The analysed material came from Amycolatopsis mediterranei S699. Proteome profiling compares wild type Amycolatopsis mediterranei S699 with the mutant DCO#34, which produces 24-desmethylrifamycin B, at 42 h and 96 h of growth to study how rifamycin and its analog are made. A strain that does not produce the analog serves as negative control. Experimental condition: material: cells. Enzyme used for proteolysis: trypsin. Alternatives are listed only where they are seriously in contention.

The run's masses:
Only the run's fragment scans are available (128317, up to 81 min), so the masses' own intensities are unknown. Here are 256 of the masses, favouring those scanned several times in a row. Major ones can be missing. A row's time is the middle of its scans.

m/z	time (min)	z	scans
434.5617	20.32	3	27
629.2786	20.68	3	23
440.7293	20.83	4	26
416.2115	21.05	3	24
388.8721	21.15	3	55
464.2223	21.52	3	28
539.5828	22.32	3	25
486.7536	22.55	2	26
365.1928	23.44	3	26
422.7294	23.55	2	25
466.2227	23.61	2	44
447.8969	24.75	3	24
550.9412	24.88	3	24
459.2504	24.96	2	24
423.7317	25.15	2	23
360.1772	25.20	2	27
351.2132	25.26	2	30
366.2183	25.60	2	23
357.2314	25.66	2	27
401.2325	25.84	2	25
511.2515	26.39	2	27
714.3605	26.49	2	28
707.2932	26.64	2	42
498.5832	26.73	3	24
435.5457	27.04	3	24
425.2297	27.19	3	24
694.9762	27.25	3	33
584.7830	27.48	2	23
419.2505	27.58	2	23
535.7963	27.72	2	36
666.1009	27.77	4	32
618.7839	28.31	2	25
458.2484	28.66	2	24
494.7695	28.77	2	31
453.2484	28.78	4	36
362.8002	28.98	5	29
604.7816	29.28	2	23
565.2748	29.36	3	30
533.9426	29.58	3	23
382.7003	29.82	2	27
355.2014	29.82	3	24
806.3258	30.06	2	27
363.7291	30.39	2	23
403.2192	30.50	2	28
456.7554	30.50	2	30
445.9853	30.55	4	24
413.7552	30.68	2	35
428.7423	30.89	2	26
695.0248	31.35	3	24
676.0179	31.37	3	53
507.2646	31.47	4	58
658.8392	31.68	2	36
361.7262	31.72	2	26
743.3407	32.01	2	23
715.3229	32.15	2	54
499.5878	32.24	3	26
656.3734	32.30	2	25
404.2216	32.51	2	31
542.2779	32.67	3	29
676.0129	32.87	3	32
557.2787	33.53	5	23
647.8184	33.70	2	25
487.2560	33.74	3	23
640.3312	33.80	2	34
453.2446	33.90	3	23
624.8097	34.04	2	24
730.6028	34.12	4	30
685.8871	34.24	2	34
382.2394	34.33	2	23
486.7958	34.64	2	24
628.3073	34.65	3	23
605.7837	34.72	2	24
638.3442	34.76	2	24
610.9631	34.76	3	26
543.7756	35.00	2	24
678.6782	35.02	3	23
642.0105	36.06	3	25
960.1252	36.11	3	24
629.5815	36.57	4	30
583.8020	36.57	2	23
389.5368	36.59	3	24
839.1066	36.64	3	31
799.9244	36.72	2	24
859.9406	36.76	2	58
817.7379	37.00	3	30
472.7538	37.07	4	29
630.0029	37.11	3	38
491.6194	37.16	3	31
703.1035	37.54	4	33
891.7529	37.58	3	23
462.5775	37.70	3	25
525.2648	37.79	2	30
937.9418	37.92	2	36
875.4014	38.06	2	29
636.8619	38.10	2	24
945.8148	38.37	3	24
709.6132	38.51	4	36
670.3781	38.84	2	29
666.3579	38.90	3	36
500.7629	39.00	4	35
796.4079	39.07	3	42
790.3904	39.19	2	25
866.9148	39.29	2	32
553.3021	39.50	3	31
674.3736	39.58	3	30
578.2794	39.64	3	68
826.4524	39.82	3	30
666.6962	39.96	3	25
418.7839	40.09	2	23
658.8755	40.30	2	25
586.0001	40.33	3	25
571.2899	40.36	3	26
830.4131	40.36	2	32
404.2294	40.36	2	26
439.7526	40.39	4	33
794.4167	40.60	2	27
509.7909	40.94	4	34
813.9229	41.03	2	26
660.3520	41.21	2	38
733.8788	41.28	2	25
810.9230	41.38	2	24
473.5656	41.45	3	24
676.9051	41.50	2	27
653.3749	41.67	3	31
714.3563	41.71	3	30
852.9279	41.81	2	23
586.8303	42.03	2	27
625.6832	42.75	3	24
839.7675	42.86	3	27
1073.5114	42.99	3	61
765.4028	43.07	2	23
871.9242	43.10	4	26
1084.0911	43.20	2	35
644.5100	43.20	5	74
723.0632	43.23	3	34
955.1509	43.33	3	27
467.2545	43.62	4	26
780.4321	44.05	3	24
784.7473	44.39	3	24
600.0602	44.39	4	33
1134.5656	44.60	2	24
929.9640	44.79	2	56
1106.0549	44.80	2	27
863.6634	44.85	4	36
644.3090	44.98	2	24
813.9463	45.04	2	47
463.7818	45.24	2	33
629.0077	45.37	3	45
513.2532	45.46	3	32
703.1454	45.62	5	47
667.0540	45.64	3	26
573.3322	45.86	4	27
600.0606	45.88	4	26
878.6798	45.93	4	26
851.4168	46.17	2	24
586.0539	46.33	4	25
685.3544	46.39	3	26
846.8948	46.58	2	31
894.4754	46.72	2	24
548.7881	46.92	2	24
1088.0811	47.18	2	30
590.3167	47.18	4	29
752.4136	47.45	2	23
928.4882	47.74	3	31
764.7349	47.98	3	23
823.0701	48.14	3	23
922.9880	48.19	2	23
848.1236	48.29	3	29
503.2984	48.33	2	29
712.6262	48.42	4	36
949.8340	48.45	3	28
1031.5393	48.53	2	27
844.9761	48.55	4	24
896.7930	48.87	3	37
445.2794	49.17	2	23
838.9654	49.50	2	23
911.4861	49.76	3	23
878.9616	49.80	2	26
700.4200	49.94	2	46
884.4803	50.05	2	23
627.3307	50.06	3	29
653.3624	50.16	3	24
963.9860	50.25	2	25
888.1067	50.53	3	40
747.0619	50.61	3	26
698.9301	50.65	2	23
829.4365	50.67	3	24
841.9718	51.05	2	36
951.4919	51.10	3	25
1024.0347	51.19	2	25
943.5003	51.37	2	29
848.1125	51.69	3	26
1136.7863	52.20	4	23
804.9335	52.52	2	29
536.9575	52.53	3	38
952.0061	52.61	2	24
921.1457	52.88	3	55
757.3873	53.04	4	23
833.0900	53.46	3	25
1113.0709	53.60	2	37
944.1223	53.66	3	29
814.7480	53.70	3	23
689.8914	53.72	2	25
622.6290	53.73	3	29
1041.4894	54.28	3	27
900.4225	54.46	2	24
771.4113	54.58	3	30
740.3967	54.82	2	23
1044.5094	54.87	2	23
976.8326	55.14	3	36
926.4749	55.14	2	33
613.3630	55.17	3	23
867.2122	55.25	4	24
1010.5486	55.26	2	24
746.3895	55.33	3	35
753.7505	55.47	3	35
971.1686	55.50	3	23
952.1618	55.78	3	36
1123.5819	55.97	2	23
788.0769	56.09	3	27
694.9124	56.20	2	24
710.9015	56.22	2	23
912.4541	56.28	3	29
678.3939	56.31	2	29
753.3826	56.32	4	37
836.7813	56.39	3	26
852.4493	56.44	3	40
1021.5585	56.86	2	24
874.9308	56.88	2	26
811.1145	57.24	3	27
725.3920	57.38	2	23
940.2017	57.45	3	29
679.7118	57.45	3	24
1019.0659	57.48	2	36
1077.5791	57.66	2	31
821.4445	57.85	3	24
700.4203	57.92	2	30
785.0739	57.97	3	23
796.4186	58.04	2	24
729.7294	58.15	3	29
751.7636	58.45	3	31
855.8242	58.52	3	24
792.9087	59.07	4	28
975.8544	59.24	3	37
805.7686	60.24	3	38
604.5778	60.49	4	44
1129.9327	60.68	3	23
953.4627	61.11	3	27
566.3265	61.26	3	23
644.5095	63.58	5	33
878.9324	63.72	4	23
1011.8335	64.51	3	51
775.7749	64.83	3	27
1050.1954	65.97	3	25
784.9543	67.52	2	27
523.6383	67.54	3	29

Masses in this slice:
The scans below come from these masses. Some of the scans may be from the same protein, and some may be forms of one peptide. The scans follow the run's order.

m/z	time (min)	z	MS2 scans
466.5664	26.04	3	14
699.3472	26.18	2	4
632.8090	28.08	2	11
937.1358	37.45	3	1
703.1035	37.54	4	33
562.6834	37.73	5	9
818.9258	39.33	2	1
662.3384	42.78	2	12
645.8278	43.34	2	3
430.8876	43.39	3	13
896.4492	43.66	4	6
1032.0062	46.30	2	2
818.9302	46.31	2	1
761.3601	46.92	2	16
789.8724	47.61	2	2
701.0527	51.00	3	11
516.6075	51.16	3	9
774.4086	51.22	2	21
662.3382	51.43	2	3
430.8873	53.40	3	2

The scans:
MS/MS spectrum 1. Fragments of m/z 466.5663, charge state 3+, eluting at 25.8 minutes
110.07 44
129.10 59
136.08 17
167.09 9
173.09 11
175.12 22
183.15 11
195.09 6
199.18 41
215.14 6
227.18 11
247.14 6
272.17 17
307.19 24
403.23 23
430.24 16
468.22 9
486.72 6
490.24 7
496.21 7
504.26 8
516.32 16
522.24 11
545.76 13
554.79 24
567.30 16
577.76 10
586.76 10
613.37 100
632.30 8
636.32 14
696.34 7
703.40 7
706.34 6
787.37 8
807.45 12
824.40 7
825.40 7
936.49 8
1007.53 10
Top hit: LLEAM(+15.99)QEHGTPR
Confidence: 99%
From: UDP-glucose 4-epimerase (RAM_12280, A0A9R0U7S7)
Ion assignments:
110.07  imm. H
175.12  y1
199.18  a2
227.18  b2
272.17  y2
430.24  y4
567.30  y5
696.34  y6
824.40  y7
Looks chimeric with: KYTAEGHPIVER/3 at m/z 467.25, with y3 403.23, y4 516.32, y5 613.37, y8 936.49, y9 1007.53

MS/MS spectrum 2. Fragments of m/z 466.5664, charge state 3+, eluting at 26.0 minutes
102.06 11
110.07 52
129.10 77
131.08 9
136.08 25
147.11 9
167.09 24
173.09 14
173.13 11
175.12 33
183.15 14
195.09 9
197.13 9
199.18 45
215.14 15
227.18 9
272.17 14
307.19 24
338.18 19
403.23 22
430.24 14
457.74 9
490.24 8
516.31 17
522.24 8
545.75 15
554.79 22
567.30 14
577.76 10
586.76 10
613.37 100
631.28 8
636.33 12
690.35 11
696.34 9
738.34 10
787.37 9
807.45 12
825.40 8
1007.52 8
The same precursor as scan 1 and at about the same time. Recurring here: scan 1's b2, y1, y2, y4, y5 and y6.
Top hit: LLEAM(+15.99)QEHGTPR
Confidence: 99%
From: UDP-glucose 4-epimerase (RAM_12280, A0A9R0U7S7)
Ion assignments:
102.06  imm. E
110.07  imm. H
175.12  y1
199.18  a2
227.18  b2
272.17  y2
430.24  y4
567.30  y5
696.34  y6
Looks chimeric with: KYTAEGHPIVER/3 at m/z 467.25, with y3 403.23, y4 516.31, y5 613.37, b7 787.37, y7 807.45, y9 1007.52

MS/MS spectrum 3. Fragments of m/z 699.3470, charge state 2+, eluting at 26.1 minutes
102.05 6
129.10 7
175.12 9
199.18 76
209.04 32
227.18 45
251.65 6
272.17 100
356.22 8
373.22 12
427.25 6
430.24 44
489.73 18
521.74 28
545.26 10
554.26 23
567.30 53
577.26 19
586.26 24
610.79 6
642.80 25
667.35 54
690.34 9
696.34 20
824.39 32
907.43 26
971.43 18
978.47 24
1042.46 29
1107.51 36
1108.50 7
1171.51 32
Same neutral mass as scan 2, at another charge and at about the same time. Recurring here: that scan's b2, y1, y2, y4, y5 and y6.
Top hit: LLEAM(+15.99)QEHGTPR
Confidence: 99%
From: UDP-glucose 4-epimerase (RAM_12280, A0A9R0U7S7)
Ion assignments:
102.05  imm. E
175.12  y1
199.18  a2
227.18  b2
272.17  y2
356.22  b3
373.22  y3
427.25  b4
430.24  y4
521.74  y9^2
554.26  y10-CH4SO^2
567.30  y5
577.26  y10-H2O^2
586.26  y10^2
642.80  y11^2
667.35  p-CH4SO^2
690.34  p-H2O^2
696.34  y6
824.39  y7
907.43  y8-CH4SO
971.43  y8
978.47  y9-CH4SO
1042.46  y9
1107.51  y10-CH4SO
1108.50  b10-H2O
1171.51  y10

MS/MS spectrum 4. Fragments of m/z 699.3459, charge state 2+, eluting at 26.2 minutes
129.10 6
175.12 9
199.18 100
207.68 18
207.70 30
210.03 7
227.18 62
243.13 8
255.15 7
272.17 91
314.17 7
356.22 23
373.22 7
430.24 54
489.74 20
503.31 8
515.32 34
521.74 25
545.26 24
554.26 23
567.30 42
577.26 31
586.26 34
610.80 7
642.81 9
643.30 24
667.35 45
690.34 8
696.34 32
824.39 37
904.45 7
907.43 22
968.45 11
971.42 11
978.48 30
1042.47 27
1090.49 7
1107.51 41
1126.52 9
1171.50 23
Same neutral mass as scan 2, in a different charge state and at about the same time. The peaks in common include scan 2's b2, y1, y2, y4, y5 and y6.
Top hit: LLEAM(+15.99)QEHGTPR
Confidence: 99%
From: UDP-glucose 4-epimerase (RAM_12280, A0A9R0U7S7)
Ion assignments:
175.12  y1
199.18  a2
227.18  b2
243.13  LE internal
255.15  y2-NH3
272.17  y2
314.17  LEA internal
356.22  b3
373.22  y3
430.24  y4
489.74  y9-CH4SO^2
521.74  y9^2
554.26  y10-CH4SO^2
567.30  y5
577.26  y10-H2O^2
586.26  y10^2
610.80  y11-CH4SO^2
642.81  y11^2
667.35  p-CH4SO^2
690.34  p-H2O^2
696.34  y6
824.39  y7
904.45  b8-CH4SO
968.45  b8
971.42  y8
978.48  y9-CH4SO
1042.47  y9
1107.51  y10-CH4SO
1126.52  b10
1171.50  y10

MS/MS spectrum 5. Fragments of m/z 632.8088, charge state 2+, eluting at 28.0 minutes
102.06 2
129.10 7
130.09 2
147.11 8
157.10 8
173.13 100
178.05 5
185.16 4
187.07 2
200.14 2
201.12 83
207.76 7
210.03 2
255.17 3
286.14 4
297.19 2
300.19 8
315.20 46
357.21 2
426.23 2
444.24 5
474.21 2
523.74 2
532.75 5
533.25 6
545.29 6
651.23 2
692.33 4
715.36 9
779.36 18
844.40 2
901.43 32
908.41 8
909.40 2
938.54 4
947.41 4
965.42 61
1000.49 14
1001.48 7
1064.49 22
Top hit: SLVGESM(+15.99)TEPAK
Confidence: 99%
From: UDP-glucose 4-epimerase (RAM_12280, A0A9R0U7S7)
Ion assignments:
102.06  imm. E
129.10  y1-H2O
130.09  y1-NH3
147.11  y1
157.10  VG internal
173.13  a2
187.07  GE internal
200.14  y2-H2O
201.12  b2
286.14  VGE internal
297.19  y3-H2O
300.19  b3
315.20  y3
357.21  b4
426.23  y4-H2O
444.24  y4
474.21  y9-H2O^2
523.74  y10-H2O^2
532.75  y10^2
533.25  y10^2 M+1
545.29  y5
692.33  y6
715.36  y7-CH4SO
779.36  y7
901.43  y9-CH4SO
908.41  y8
947.41  y9-H2O
965.42  y9
1000.49  y10-CH4SO
1064.49  y10

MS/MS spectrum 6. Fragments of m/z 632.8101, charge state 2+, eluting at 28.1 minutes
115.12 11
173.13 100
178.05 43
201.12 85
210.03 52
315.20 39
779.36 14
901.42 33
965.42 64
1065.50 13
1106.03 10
Same precursor as scan 5 and at about the same time. Shared peaks include that scan's b2, y3, y7 and y9.
Top hit: SLVGESM(+15.99)TEPAK
Confidence: 90%
From: UDP-glucose 4-epimerase (RAM_12280, A0A9R0U7S7)
Ion assignments:
173.13  a2
201.12  b2
315.20  y3
779.36  y7
965.42  y9

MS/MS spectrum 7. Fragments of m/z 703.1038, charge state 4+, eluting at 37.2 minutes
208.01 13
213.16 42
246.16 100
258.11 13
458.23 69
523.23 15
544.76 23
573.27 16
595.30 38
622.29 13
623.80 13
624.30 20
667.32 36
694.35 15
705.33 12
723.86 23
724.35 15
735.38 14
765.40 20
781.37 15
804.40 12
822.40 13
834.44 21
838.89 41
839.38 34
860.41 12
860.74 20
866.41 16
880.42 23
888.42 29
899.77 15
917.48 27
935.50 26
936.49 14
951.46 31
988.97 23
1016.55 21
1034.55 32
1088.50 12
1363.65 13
Top hit: LVEAGHQVTVVDDLSTGHADAVHPDAR
Confidence: 99%
From: UDP-glucose 4-epimerase (RAM_12280, A0A9R0U7S7)
Ion assignments:
213.16  b2
246.16  y2
258.11  EAG internal
458.23  y4
544.76  y10^2
573.27  y11^2
595.30  y5
623.80  y12^2
667.32  y13^2
694.35  y6
723.86  y14^2
735.38  b7
765.40  y7
781.37  y15^2
834.44  b8
838.89  y16^2
866.41  y25^3
880.42  y8
888.42  y17^2
917.48  b9-H2O
935.50  b9
951.46  y9
1016.55  b10-H2O
1034.55  b10

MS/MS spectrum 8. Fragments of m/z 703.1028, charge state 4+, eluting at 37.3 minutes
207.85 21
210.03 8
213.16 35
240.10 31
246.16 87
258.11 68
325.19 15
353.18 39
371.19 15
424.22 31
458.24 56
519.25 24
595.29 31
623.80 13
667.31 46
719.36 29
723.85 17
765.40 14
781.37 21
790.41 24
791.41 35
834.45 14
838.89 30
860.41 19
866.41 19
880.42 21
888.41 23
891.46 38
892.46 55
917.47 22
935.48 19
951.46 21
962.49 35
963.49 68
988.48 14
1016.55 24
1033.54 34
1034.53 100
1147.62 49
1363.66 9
The same precursor as scan 7 and at about the same time. Shared peaks include that scan's y9, y12^2, y13^2, y14^2, y15^2, y16^2, y17^2 and y25^3.
Top hit: LVEAGHQVTVVDDLSTGHADAVHPDAR
Confidence: 99%
From: UDP-glucose 4-epimerase (RAM_12280, A0A9R0U7S7)
Ion assignments:
213.16  b2
246.16  y2
458.24  y4
595.29  y5
623.80  y12^2
667.31  y13^2
723.85  y14^2
765.40  y7
781.37  y15^2
834.45  b8
838.89  y16^2
866.41  y25^3
880.42  y8
888.41  y17^2
917.47  b9-H2O
935.48  b9
951.46  y9
988.48  y19^2
1016.55  b10-H2O
1363.66  b13
Looks chimeric with: EQIAATASISAADR/2 at m/z 702.36, with b2 258.11, b3 371.19, y5 519.25, y7 719.36, y9 891.46, y10 962.49

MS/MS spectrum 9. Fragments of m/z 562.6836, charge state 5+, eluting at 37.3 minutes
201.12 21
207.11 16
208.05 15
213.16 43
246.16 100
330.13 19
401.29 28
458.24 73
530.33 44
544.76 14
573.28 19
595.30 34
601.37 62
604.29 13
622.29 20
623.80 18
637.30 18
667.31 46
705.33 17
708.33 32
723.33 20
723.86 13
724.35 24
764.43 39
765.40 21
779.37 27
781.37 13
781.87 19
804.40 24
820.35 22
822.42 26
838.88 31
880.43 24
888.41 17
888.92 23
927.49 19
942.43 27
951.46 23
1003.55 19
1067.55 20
The same neutral mass as scan 8, at another charge and at about the same time. Shared peaks include scan 8's y8, y9, y12^2, y13^2, y14^2, y15^2, y16^2 and y17^2.
Top hit: LVEAGHQVTVVDDLSTGHADAVHPDAR
Confidence: 99%
From: UDP-glucose 4-epimerase (RAM_12280, A0A9R0U7S7)
Ion assignments:
201.12  VT internal
213.16  b2
246.16  y2
330.13  VDD internal
458.24  y4
544.76  y10^2
573.28  y11^2
595.30  y5
623.80  y12^2
667.31  y13^2
723.86  y14^2
765.40  y7
781.37  y15^2
781.87  y15^2 M+1
838.88  y16^2
880.43  y8
888.41  y17^2
888.92  y17^2 M+1
951.46  y9

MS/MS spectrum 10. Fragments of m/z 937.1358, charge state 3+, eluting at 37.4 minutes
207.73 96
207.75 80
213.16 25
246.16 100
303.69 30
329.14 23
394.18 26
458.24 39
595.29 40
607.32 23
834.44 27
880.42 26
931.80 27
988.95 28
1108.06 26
Same neutral mass as scan 7, in a different charge state and at about the same time. Shared peaks include that scan's b2, b8, y2, y4, y5 and y8.
Top hit: LVEAGHQVTVVDDLSTGHADAVHPDAR
Confidence: 90%
From: UDP-glucose 4-epimerase (RAM_12280, A0A9R0U7S7)
Ion assignments:
213.16  b2
246.16  y2
394.18  AGHQ internal
458.24  y4
595.29  y5
607.32  b6
834.44  b8
880.42  y8
1108.06  b22^2

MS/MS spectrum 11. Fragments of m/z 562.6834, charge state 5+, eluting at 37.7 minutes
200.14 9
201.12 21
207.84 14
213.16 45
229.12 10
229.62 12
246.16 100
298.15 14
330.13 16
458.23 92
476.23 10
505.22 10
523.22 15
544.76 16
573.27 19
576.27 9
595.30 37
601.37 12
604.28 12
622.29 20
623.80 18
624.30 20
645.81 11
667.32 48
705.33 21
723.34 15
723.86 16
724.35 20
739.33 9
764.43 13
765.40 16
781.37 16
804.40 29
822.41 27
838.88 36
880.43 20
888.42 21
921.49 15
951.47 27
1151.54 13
Same precursor as scan 9 and at about the same time. Shared peaks include that scan's y10^2, y11^2, y12^2, y13^2, y14^2, y15^2, y16^2 and y17^2.
Top hit: LVEAGHQVTVVDDLSTGHADAVHPDAR
Confidence: 99%
From: UDP-glucose 4-epimerase (RAM_12280, A0A9R0U7S7)
Ion assignments:
201.12  VT internal
213.16  b2
229.12  VE internal
229.62  y4^2
246.16  y2
298.15  y5^2
330.13  VDD internal
458.23  y4
476.23  y9^2
544.76  y10^2
573.27  y11^2
595.30  y5
623.80  y12^2
624.30  y12^2 M+1
667.32  y13^2
723.86  y14^2
765.40  y7
781.37  y15^2
838.88  y16^2
880.43  y8
888.42  y17^2
951.47  y9

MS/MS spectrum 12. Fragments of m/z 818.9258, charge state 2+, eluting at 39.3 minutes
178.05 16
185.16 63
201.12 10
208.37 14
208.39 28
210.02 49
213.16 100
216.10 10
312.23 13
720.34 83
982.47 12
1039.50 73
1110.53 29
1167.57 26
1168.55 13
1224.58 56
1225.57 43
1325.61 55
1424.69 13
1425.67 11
Top hit: LVVTGGAGYVGSVC(+57.02)AAR
Confidence: 99%
From: UDP-glucose 4-epimerase (RAM_12280, A0A9R0U7S7)
Ion assignments:
185.16  a2
201.12  VT internal
213.16  b2
216.10  TGG internal
312.23  b3
720.34  y7
982.47  y9
1039.50  y10
1110.53  y11
1167.57  y12
1224.58  y13
1325.61  y14
1424.69  y15

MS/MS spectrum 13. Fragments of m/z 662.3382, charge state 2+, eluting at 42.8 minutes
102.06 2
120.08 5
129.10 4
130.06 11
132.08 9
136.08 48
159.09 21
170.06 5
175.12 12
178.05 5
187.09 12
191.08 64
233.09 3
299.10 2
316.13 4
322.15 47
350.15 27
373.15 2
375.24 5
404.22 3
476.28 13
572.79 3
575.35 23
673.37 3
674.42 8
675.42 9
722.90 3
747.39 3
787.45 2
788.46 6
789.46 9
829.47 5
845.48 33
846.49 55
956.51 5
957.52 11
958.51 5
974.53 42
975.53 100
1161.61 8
Top hit: YWEGNVVTSLR
Confidence: 99%
From: UDP-glucose 4-epimerase (RAM_12280, A0A9R0U7S7)
Ion assignments:
102.06  imm. E
136.08  imm. Y
159.09  imm. W
175.12  y1
316.13  WE internal
322.15  a2
350.15  b2
373.15  WEG internal
375.24  y3
476.28  y4
575.35  y5
674.42  y6
788.46  y7
845.48  y8
956.51  y9-H2O
974.53  y9

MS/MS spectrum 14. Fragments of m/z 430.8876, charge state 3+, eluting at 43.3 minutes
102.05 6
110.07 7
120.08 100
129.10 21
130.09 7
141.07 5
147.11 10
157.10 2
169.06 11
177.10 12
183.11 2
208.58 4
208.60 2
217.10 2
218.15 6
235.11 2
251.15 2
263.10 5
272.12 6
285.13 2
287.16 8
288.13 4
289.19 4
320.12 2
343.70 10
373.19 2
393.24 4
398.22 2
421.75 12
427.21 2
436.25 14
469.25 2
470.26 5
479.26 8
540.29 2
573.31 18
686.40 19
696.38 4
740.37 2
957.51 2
Top hit: EGFDGVLHFAAK
Confidence: 99%
From: UDP-glucose 4-epimerase (RAM_12280, A0A9R0U7S7)
Ion assignments:
102.05  a1
110.07  imm. H
120.08  imm. F
129.10  y1-H2O
130.09  y1-NH3
147.11  y1
157.10  GV internal
169.06  b2-H2O
218.15  y2
235.11  FD-CO internal
251.15  LH internal
263.10  FD internal
272.12  DGV internal
285.13  HF internal
287.16  y5^2
289.19  y3
320.12  GFD internal
343.70  y6^2
393.24  y7^2
398.22  LHF internal
421.75  y8^2
427.21  HFAA internal
436.25  y4
469.25  LHFA internal
470.26  y9-H2O^2
479.26  y9^2
573.31  y5
686.40  y6
957.51  y9

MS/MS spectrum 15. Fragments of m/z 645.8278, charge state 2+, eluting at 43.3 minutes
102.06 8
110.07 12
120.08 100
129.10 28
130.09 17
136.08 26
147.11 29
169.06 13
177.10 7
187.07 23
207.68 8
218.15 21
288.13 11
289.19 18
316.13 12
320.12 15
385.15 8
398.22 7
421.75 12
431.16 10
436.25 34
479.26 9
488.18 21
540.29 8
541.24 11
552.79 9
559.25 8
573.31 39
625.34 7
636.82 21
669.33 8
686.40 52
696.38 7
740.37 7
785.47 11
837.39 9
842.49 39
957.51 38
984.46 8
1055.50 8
The same neutral mass as scan 14, at another charge and at about the same time. Recurring here: that scan's y2, y3, y4, y5, y6, y8^2, y9 and y9^2.
Top hit: EGFDGVLHFAAK
Confidence: 99%
From: UDP-glucose 4-epimerase (RAM_12280, A0A9R0U7S7)
Ion assignments:
102.06  a1
110.07  imm. H
120.08  imm. F
129.10  y1-H2O
130.09  y1-NH3
147.11  y1
169.06  b2-H2O
187.07  b2
218.15  y2
289.19  y3
316.13  b3-H2O
320.12  GFD internal
398.22  LHF internal
421.75  y8^2
431.16  b4-H2O
436.25  y4
479.26  y9^2
488.18  b5-H2O
552.79  y10^2
573.31  y5
636.82  p-H2O^2
686.40  y6
785.47  y7
837.39  b8-H2O
842.49  y8
957.51  y9
984.46  b9-H2O
1055.50  b10-H2O

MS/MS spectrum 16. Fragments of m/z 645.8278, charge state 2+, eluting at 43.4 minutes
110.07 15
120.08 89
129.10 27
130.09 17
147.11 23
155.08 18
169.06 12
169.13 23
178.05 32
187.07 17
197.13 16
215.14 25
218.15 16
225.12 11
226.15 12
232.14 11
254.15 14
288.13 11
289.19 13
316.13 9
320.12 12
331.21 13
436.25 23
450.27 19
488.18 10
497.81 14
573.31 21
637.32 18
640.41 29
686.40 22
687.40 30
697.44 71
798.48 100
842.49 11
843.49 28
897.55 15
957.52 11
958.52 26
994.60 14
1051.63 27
The same precursor as scan 15 and at about the same time. Shared peaks include scan 15's y1, y2, y3, y4, y5, y6, y8 and y9.
Top hit: EGFDGVLHFAAK
Confidence: 99%
From: UDP-glucose 4-epimerase (RAM_12280, A0A9R0U7S7)
Ion assignments:
110.07  imm. H
120.08  imm. F
129.10  y1-H2O
130.09  y1-NH3
147.11  y1
169.06  b2-H2O
187.07  b2
218.15  y2
289.19  y3
316.13  b3-H2O
320.12  GFD internal
436.25  y4
488.18  b5-H2O
573.31  y5
686.40  y6
842.49  y8
957.52  y9

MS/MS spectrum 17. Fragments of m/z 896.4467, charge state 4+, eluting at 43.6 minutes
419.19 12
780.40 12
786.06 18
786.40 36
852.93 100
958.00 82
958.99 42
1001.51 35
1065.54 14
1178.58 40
Top hit: LVFSSTAATYGEPEQSPIPETAPTRPTNTYGATK
Confidence: 60%
From: UDP-glucose 4-epimerase (RAM_12280, A0A9R0U7S7), if the peptide is right
Ion assignments:
786.06  y22^3
786.40  y22^3 M+1
852.93  y16^2
958.00  y18^2
1001.51  y19^2
1065.54  y20^2
1178.58  y22^2

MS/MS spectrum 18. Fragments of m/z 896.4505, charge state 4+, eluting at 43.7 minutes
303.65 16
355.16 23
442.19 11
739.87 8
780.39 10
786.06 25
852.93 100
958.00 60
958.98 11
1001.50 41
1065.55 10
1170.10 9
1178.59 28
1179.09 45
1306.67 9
Top hit: LVFSSTAATYGEPEQSPIPETAPTRPTNTYGATK
Confidence: 60%
From: UDP-glucose 4-epimerase (RAM_12280, A0A9R0U7S7), if the peptide is right
Ion assignments:
355.16  PEQ internal
739.87  y14^2
786.06  y22^3
852.93  y16^2
958.00  y18^2
1001.50  y19^2
1065.55  y20^2
1170.10  y22-NH3^2
1178.59  y22^2
1179.09  y22^2 M+1
1306.67  y12

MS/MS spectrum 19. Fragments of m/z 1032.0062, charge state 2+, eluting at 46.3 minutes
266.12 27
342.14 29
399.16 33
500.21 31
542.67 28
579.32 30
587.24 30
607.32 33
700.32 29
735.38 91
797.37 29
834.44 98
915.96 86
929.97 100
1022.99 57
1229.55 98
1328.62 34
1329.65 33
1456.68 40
Top hit: LVEAGHQVTVVDDLSTGHAD
Confidence: 99%
From: UDP-glucose 4-epimerase (RAM_12280, A0A9R0U7S7)
Ion assignments:
266.12  HQ internal
342.14  y3
399.16  y4
500.21  y5
579.32  a6
587.24  y6
607.32  b6
700.32  y7
735.38  b7
797.37  y15^2
834.44  b8
929.97  b18^2
1022.99  p-H2O^2
1229.55  y12
1328.62  y13
1456.68  y14

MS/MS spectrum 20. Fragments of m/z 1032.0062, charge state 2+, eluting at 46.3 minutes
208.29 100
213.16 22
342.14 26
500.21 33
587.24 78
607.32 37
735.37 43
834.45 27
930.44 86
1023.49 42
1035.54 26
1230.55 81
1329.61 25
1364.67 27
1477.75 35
The same precursor as scan 19 and at about the same time. Shared peaks include that scan's b6, b7, b8, y3, y5 and y6.
Top hit: LVEAGHQVTVVDDLSTGHAD
Confidence: 90%
From: UDP-glucose 4-epimerase (RAM_12280, A0A9R0U7S7)
Ion assignments:
213.16  b2
342.14  y3
500.21  y5
587.24  y6
607.32  b6
735.37  b7
834.45  b8
1023.49  p-NH3^2

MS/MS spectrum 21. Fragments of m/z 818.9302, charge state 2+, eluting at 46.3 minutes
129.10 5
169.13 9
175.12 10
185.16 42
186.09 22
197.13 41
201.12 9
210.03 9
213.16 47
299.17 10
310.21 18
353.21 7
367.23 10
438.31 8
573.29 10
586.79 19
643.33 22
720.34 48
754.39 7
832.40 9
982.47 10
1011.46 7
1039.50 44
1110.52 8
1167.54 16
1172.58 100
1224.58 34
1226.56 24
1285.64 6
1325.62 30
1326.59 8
Same precursor as scan 12, but 7 min later. Recurring here: that scan's b2, y7, y9, y10, y11, y12, y13 and y14.
Top hit: LVVTGGAGYVGSVC(+57.02)AAR
Confidence: 99%
From: UDP-glucose 4-epimerase (RAM_12280, A0A9R0U7S7)
Ion assignments:
175.12  y1
185.16  a2
186.09  GGA internal
201.12  VT internal
213.16  b2
720.34  y7
982.47  y9
1039.50  y10
1110.52  y11
1167.54  y12
1224.58  y13
1325.62  y14

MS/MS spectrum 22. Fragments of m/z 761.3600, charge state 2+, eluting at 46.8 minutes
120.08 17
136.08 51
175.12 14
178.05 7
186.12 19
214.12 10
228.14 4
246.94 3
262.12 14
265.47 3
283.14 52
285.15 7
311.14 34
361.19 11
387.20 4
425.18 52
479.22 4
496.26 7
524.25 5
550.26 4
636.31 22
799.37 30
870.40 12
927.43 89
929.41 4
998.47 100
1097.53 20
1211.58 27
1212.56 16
Top hit: YFNVAGAYGAFGER
Confidence: 99%
From: UDP-glucose 4-epimerase (RAM_12280, A0A9R0U7S7)
Ion assignments:
120.08  imm. F
136.08  imm. Y
175.12  y1
186.12  NV-CO internal
214.12  NV internal
228.14  VAG internal
262.12  FN internal
283.14  a2
285.15  NVA internal
311.14  b2
361.19  FNV internal
425.18  b3
496.26  a4
524.25  b4
636.31  y6
799.37  y7
870.40  y8
927.43  y9
998.47  y10
1097.53  y11
1211.58  y12

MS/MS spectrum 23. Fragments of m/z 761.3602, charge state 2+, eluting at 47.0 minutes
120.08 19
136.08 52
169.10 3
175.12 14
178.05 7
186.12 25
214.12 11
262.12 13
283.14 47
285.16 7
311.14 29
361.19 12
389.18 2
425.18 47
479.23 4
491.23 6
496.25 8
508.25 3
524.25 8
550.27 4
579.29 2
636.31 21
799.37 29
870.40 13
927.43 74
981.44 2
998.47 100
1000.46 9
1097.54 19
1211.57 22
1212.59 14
The same precursor as scan 22 and at about the same time. The peaks in common include that scan's y1, y6, y7, y8, y9, y10, y11 and y12.
Top hit: YFNVAGAYGAFGER
Confidence: 99%
From: UDP-glucose 4-epimerase (RAM_12280, A0A9R0U7S7)
Ion assignments:
120.08  imm. F
136.08  imm. Y
175.12  y1
186.12  NV-CO internal
214.12  NV internal
262.12  FN internal
283.14  a2
285.16  NVA internal
311.14  b2
361.19  y3
425.18  b3
491.23  y4-NH3
496.25  a4
508.25  y4
524.25  b4
579.29  y5
636.31  y6
799.37  y7
870.40  y8
927.43  y9
981.44  y10-NH3
998.47  y10
1097.54  y11
1211.57  y12

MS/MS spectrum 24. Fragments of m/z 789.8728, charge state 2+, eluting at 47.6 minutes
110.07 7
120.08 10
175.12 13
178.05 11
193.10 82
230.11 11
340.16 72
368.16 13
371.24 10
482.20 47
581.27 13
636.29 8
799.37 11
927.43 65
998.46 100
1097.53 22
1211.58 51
Top hit: (+57.02)-YFNVAGAYGAFGER
Confidence: 35%
From: UDP-glucose 4-epimerase (RAM_12280, A0A9R0U7S7), if the peptide is right
Ion assignments:
120.08  imm. F
175.12  y1
193.10  a1
340.16  a2
368.16  b2
482.20  b3
581.27  b4
799.37  y7
927.43  y9
998.46  y10
1097.53  y11
1211.58  y12

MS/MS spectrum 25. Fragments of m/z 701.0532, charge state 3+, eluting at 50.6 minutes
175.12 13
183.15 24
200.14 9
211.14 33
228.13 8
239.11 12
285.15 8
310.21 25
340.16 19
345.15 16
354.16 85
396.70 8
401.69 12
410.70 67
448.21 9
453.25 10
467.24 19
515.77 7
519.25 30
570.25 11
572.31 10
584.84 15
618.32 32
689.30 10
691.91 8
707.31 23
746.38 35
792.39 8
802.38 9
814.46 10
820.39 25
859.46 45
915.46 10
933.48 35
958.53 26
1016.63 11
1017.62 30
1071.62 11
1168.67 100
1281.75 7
Top hit: HTTETHLIPLVLQVATGDR
Confidence: 99%
From: UDP-glucose 4-epimerase (RAM_12280, A0A9R0U7S7)
Ion assignments:
175.12  y1
183.15  IP-CO internal
200.14  QV-CO internal
211.14  IP internal
228.13  QV internal
239.11  b2
310.21  PLV internal
340.16  b3
345.15  b6-H2O^2
354.16  b6^2
401.69  b7-H2O^2
410.70  b7^2
448.21  y4
467.24  b8^2
515.77  b9^2
519.25  y5
570.25  b5
572.31  b10^2
584.84  y11^2
618.32  y6
689.30  b6-H2O
707.31  b6
746.38  y7
792.39  a7
802.38  b7-H2O
820.39  b7
859.46  y8
915.46  b8-H2O
933.48  b8
958.53  y9
1071.62  y10
1168.67  y11
1281.75  y12

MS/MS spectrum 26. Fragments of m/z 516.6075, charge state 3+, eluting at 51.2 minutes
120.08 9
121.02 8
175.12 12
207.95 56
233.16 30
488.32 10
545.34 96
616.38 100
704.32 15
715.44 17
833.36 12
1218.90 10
Top hit: FIEGDAAEVAGSLLR
Confidence: 90%
From: UDP-glucose 4-epimerase (RAM_12280, A0A9R0U7S7)
Ion assignments:
120.08  imm. F
175.12  y1
233.16  a2
488.32  y4
545.34  y5
616.38  y6
704.32  b7
715.44  y7
833.36  b8

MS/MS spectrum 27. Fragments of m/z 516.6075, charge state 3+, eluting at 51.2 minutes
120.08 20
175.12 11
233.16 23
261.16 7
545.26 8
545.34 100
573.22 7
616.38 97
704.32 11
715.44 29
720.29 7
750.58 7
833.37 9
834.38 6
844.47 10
Same precursor as scan 26 and at about the same time. The peaks in common include scan 26's b7, b8, y1, y5, y6 and y7.
Top hit: FIEGDAAEVAGSLLR
Confidence: 90%
From: UDP-glucose 4-epimerase (RAM_12280, A0A9R0U7S7)
Ion assignments:
120.08  imm. F
175.12  y1
233.16  a2
261.16  b2
545.34  y5
616.38  y6
704.32  b7
715.44  y7
833.37  b8

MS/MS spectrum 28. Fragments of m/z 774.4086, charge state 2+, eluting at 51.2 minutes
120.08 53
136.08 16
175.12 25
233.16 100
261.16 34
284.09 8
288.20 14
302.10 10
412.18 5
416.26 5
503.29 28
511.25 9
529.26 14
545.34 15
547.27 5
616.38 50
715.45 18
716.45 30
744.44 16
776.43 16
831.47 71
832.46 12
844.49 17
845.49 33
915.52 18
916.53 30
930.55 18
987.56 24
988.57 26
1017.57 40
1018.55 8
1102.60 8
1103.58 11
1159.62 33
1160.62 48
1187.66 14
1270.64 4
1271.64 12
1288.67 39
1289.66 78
Same neutral mass as scan 26, at another charge and at about the same time. Recurring here: that scan's y1, y5, y6 and y7.
Top hit: FIEGDAAEVAGSLLR
Confidence: 99%
From: UDP-glucose 4-epimerase (RAM_12280, A0A9R0U7S7)
Ion assignments:
120.08  imm. F
175.12  y1
233.16  a2
261.16  b2
284.09  EGD-H2O internal
288.20  y2
302.10  EGD internal
545.34  y5
616.38  y6
715.45  y7
844.49  y8
915.52  y9
1270.64  y13-NH3

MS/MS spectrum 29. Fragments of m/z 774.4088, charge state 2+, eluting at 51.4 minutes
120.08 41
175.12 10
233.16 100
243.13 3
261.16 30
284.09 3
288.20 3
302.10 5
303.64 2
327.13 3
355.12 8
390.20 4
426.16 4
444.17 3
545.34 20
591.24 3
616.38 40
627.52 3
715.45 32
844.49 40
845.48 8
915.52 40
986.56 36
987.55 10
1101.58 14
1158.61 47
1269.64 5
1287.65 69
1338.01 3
Same precursor as scan 28 and at about the same time. The peaks in common include that scan's b2, y1, y2, y5, y6, y7, y8 and y9.
Top hit: FIEGDAAEVAGSLLR
Confidence: 99%
From: UDP-glucose 4-epimerase (RAM_12280, A0A9R0U7S7)
Ion assignments:
120.08  imm. F
175.12  y1
233.16  a2
243.13  IE internal
261.16  b2
284.09  EGD-H2O internal
288.20  y2
302.10  EGD internal
390.20  b3
545.34  y5
616.38  y6
715.45  y7
844.49  y8
915.52  y9
986.56  y10
1101.58  y11
1158.61  y12
1269.64  y13-H2O
1287.65  y13

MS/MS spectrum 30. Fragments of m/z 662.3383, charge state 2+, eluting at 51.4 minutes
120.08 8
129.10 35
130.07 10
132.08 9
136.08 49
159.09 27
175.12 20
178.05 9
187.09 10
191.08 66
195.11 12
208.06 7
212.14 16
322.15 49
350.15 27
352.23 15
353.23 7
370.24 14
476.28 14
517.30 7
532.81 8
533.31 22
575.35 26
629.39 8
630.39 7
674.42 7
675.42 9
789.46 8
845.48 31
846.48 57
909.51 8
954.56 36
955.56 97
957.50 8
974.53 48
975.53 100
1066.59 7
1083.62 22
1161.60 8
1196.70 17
Same precursor as scan 13, but 9 min later. Recurring here: scan 13's b2, y1, y4, y5, y6, y8 and y9.
Top hit: YWEGNVVTSLR
Confidence: 99%
From: UDP-glucose 4-epimerase (RAM_12280, A0A9R0U7S7)
Ion assignments:
136.08  imm. Y
159.09  imm. W
175.12  y1
322.15  a2
350.15  b2
476.28  y4
575.35  y5
674.42  y6
845.48  y8
957.50  y9-NH3
974.53  y9

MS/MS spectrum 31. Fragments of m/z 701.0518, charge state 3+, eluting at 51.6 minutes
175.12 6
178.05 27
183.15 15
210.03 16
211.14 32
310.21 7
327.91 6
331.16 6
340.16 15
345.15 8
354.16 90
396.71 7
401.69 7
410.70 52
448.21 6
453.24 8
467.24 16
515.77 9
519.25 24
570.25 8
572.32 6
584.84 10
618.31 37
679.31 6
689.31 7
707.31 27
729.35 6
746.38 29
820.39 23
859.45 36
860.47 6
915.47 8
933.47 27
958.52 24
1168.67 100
Same precursor as scan 25. The peaks in common include scan 25's y4, y5, y6, y7, y8, y9, y11 and y11^2.
Top hit: HTTETHLIPLVLQVATGDR
Confidence: 99%
From: UDP-glucose 4-epimerase (RAM_12280, A0A9R0U7S7)
Ion assignments:
175.12  y1
183.15  IP-CO internal
211.14  IP internal
310.21  PLV internal
340.16  b3
345.15  b6-H2O^2
354.16  b6^2
401.69  b7-H2O^2
410.70  b7^2
448.21  y4
467.24  b8^2
515.77  b9^2
519.25  y5
570.25  b5
572.32  b10^2
584.84  y11^2
618.31  y6
689.31  b6-H2O
707.31  b6
729.35  y7-NH3
746.38  y7
820.39  b7
859.45  y8
915.47  b8-H2O
933.47  b8
958.52  y9
1168.67  y11

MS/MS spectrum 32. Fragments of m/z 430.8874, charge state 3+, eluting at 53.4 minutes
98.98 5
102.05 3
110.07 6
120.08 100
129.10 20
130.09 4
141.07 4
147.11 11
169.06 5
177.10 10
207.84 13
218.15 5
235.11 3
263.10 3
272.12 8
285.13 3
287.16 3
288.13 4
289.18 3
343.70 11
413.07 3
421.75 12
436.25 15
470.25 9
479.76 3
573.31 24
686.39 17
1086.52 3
The same precursor as scan 14, but 10 min later. The peaks in common include that scan's y2, y3, y4, y5, y5^2, y6, y6^2 and y8^2.
Top hit: EGFDGVLHFAAK
Confidence: 99%
From: UDP-glucose 4-epimerase (RAM_12280, A0A9R0U7S7)
Ion assignments:
102.05  a1
110.07  imm. H
120.08  imm. F
129.10  y1-H2O
130.09  y1-NH3
147.11  y1
169.06  b2-H2O
218.15  y2
235.11  FD-CO internal
263.10  FD internal
272.12  DGV internal
285.13  HF internal
287.16  y5^2
289.18  y3
343.70  y6^2
421.75  y8^2
436.25  y4
470.25  y9-H2O^2
573.31  y5
686.39  y6

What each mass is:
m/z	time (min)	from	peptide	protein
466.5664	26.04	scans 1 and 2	LLEAM(+15.99)QEHGTPR	UDP-glucose 4-epimerase (A0A9R0U7S7)
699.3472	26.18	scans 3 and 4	LLEAM(+15.99)QEHGTPR	UDP-glucose 4-epimerase (A0A9R0U7S7)
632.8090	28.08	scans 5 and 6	SLVGESM(+15.99)TEPAK	UDP-glucose 4-epimerase (A0A9R0U7S7)
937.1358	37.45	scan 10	LVEAGHQVTVVDDLSTGHADAVHPDAR	UDP-glucose 4-epimerase (A0A9R0U7S7)
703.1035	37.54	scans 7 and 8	LVEAGHQVTVVDDLSTGHADAVHPDAR	UDP-glucose 4-epimerase (A0A9R0U7S7)
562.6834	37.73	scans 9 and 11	LVEAGHQVTVVDDLSTGHADAVHPDAR	UDP-glucose 4-epimerase (A0A9R0U7S7)
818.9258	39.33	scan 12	LVVTGGAGYVGSVC(+57.02)AAR	UDP-glucose 4-epimerase (A0A9R0U7S7)
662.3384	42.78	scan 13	YWEGNVVTSLR	UDP-glucose 4-epimerase (A0A9R0U7S7)
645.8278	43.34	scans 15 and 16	EGFDGVLHFAAK	UDP-glucose 4-epimerase (A0A9R0U7S7)
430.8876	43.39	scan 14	EGFDGVLHFAAK	UDP-glucose 4-epimerase (A0A9R0U7S7)
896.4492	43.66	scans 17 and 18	LVFSSTAATYGEPEQSPIPETAPTRPTNTYGATK (uncertain)	UDP-glucose 4-epimerase (A0A9R0U7S7), if the peptide is right
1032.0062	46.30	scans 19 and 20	LVEAGHQVTVVDDLSTGHAD	UDP-glucose 4-epimerase (A0A9R0U7S7)
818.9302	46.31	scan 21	LVVTGGAGYVGSVC(+57.02)AAR	UDP-glucose 4-epimerase (A0A9R0U7S7)
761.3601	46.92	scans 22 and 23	YFNVAGAYGAFGER	UDP-glucose 4-epimerase (A0A9R0U7S7)
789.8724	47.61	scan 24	(+57.02)-YFNVAGAYGAFGER (only a guess)	UDP-glucose 4-epimerase (A0A9R0U7S7), if the peptide is right
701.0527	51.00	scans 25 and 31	HTTETHLIPLVLQVATGDR	UDP-glucose 4-epimerase (A0A9R0U7S7)
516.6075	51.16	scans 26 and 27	FIEGDAAEVAGSLLR	UDP-glucose 4-epimerase (A0A9R0U7S7)
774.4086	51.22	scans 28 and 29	FIEGDAAEVAGSLLR	UDP-glucose 4-epimerase (A0A9R0U7S7)
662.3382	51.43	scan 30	YWEGNVVTSLR	UDP-glucose 4-epimerase (A0A9R0U7S7)
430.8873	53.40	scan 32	EGFDGVLHFAAK	UDP-glucose 4-epimerase (A0A9R0U7S7)

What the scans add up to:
- Scans 1, 2, 3, 4, 5, 6, 7, 8, 9, 10, 11, 12, 13, 14, 15, 16, 19, 20, 21, 22, 23, 25, 26, 27, 28, 29, 30, 31 and 32: 10 peptides of UDP-glucose 4-epimerase (RAM_12280, A0A9R0U7S7). These scans cover residues 10-115 and 172-204 of its 326 residues. Scans 17, 18 and 24 may belong here too.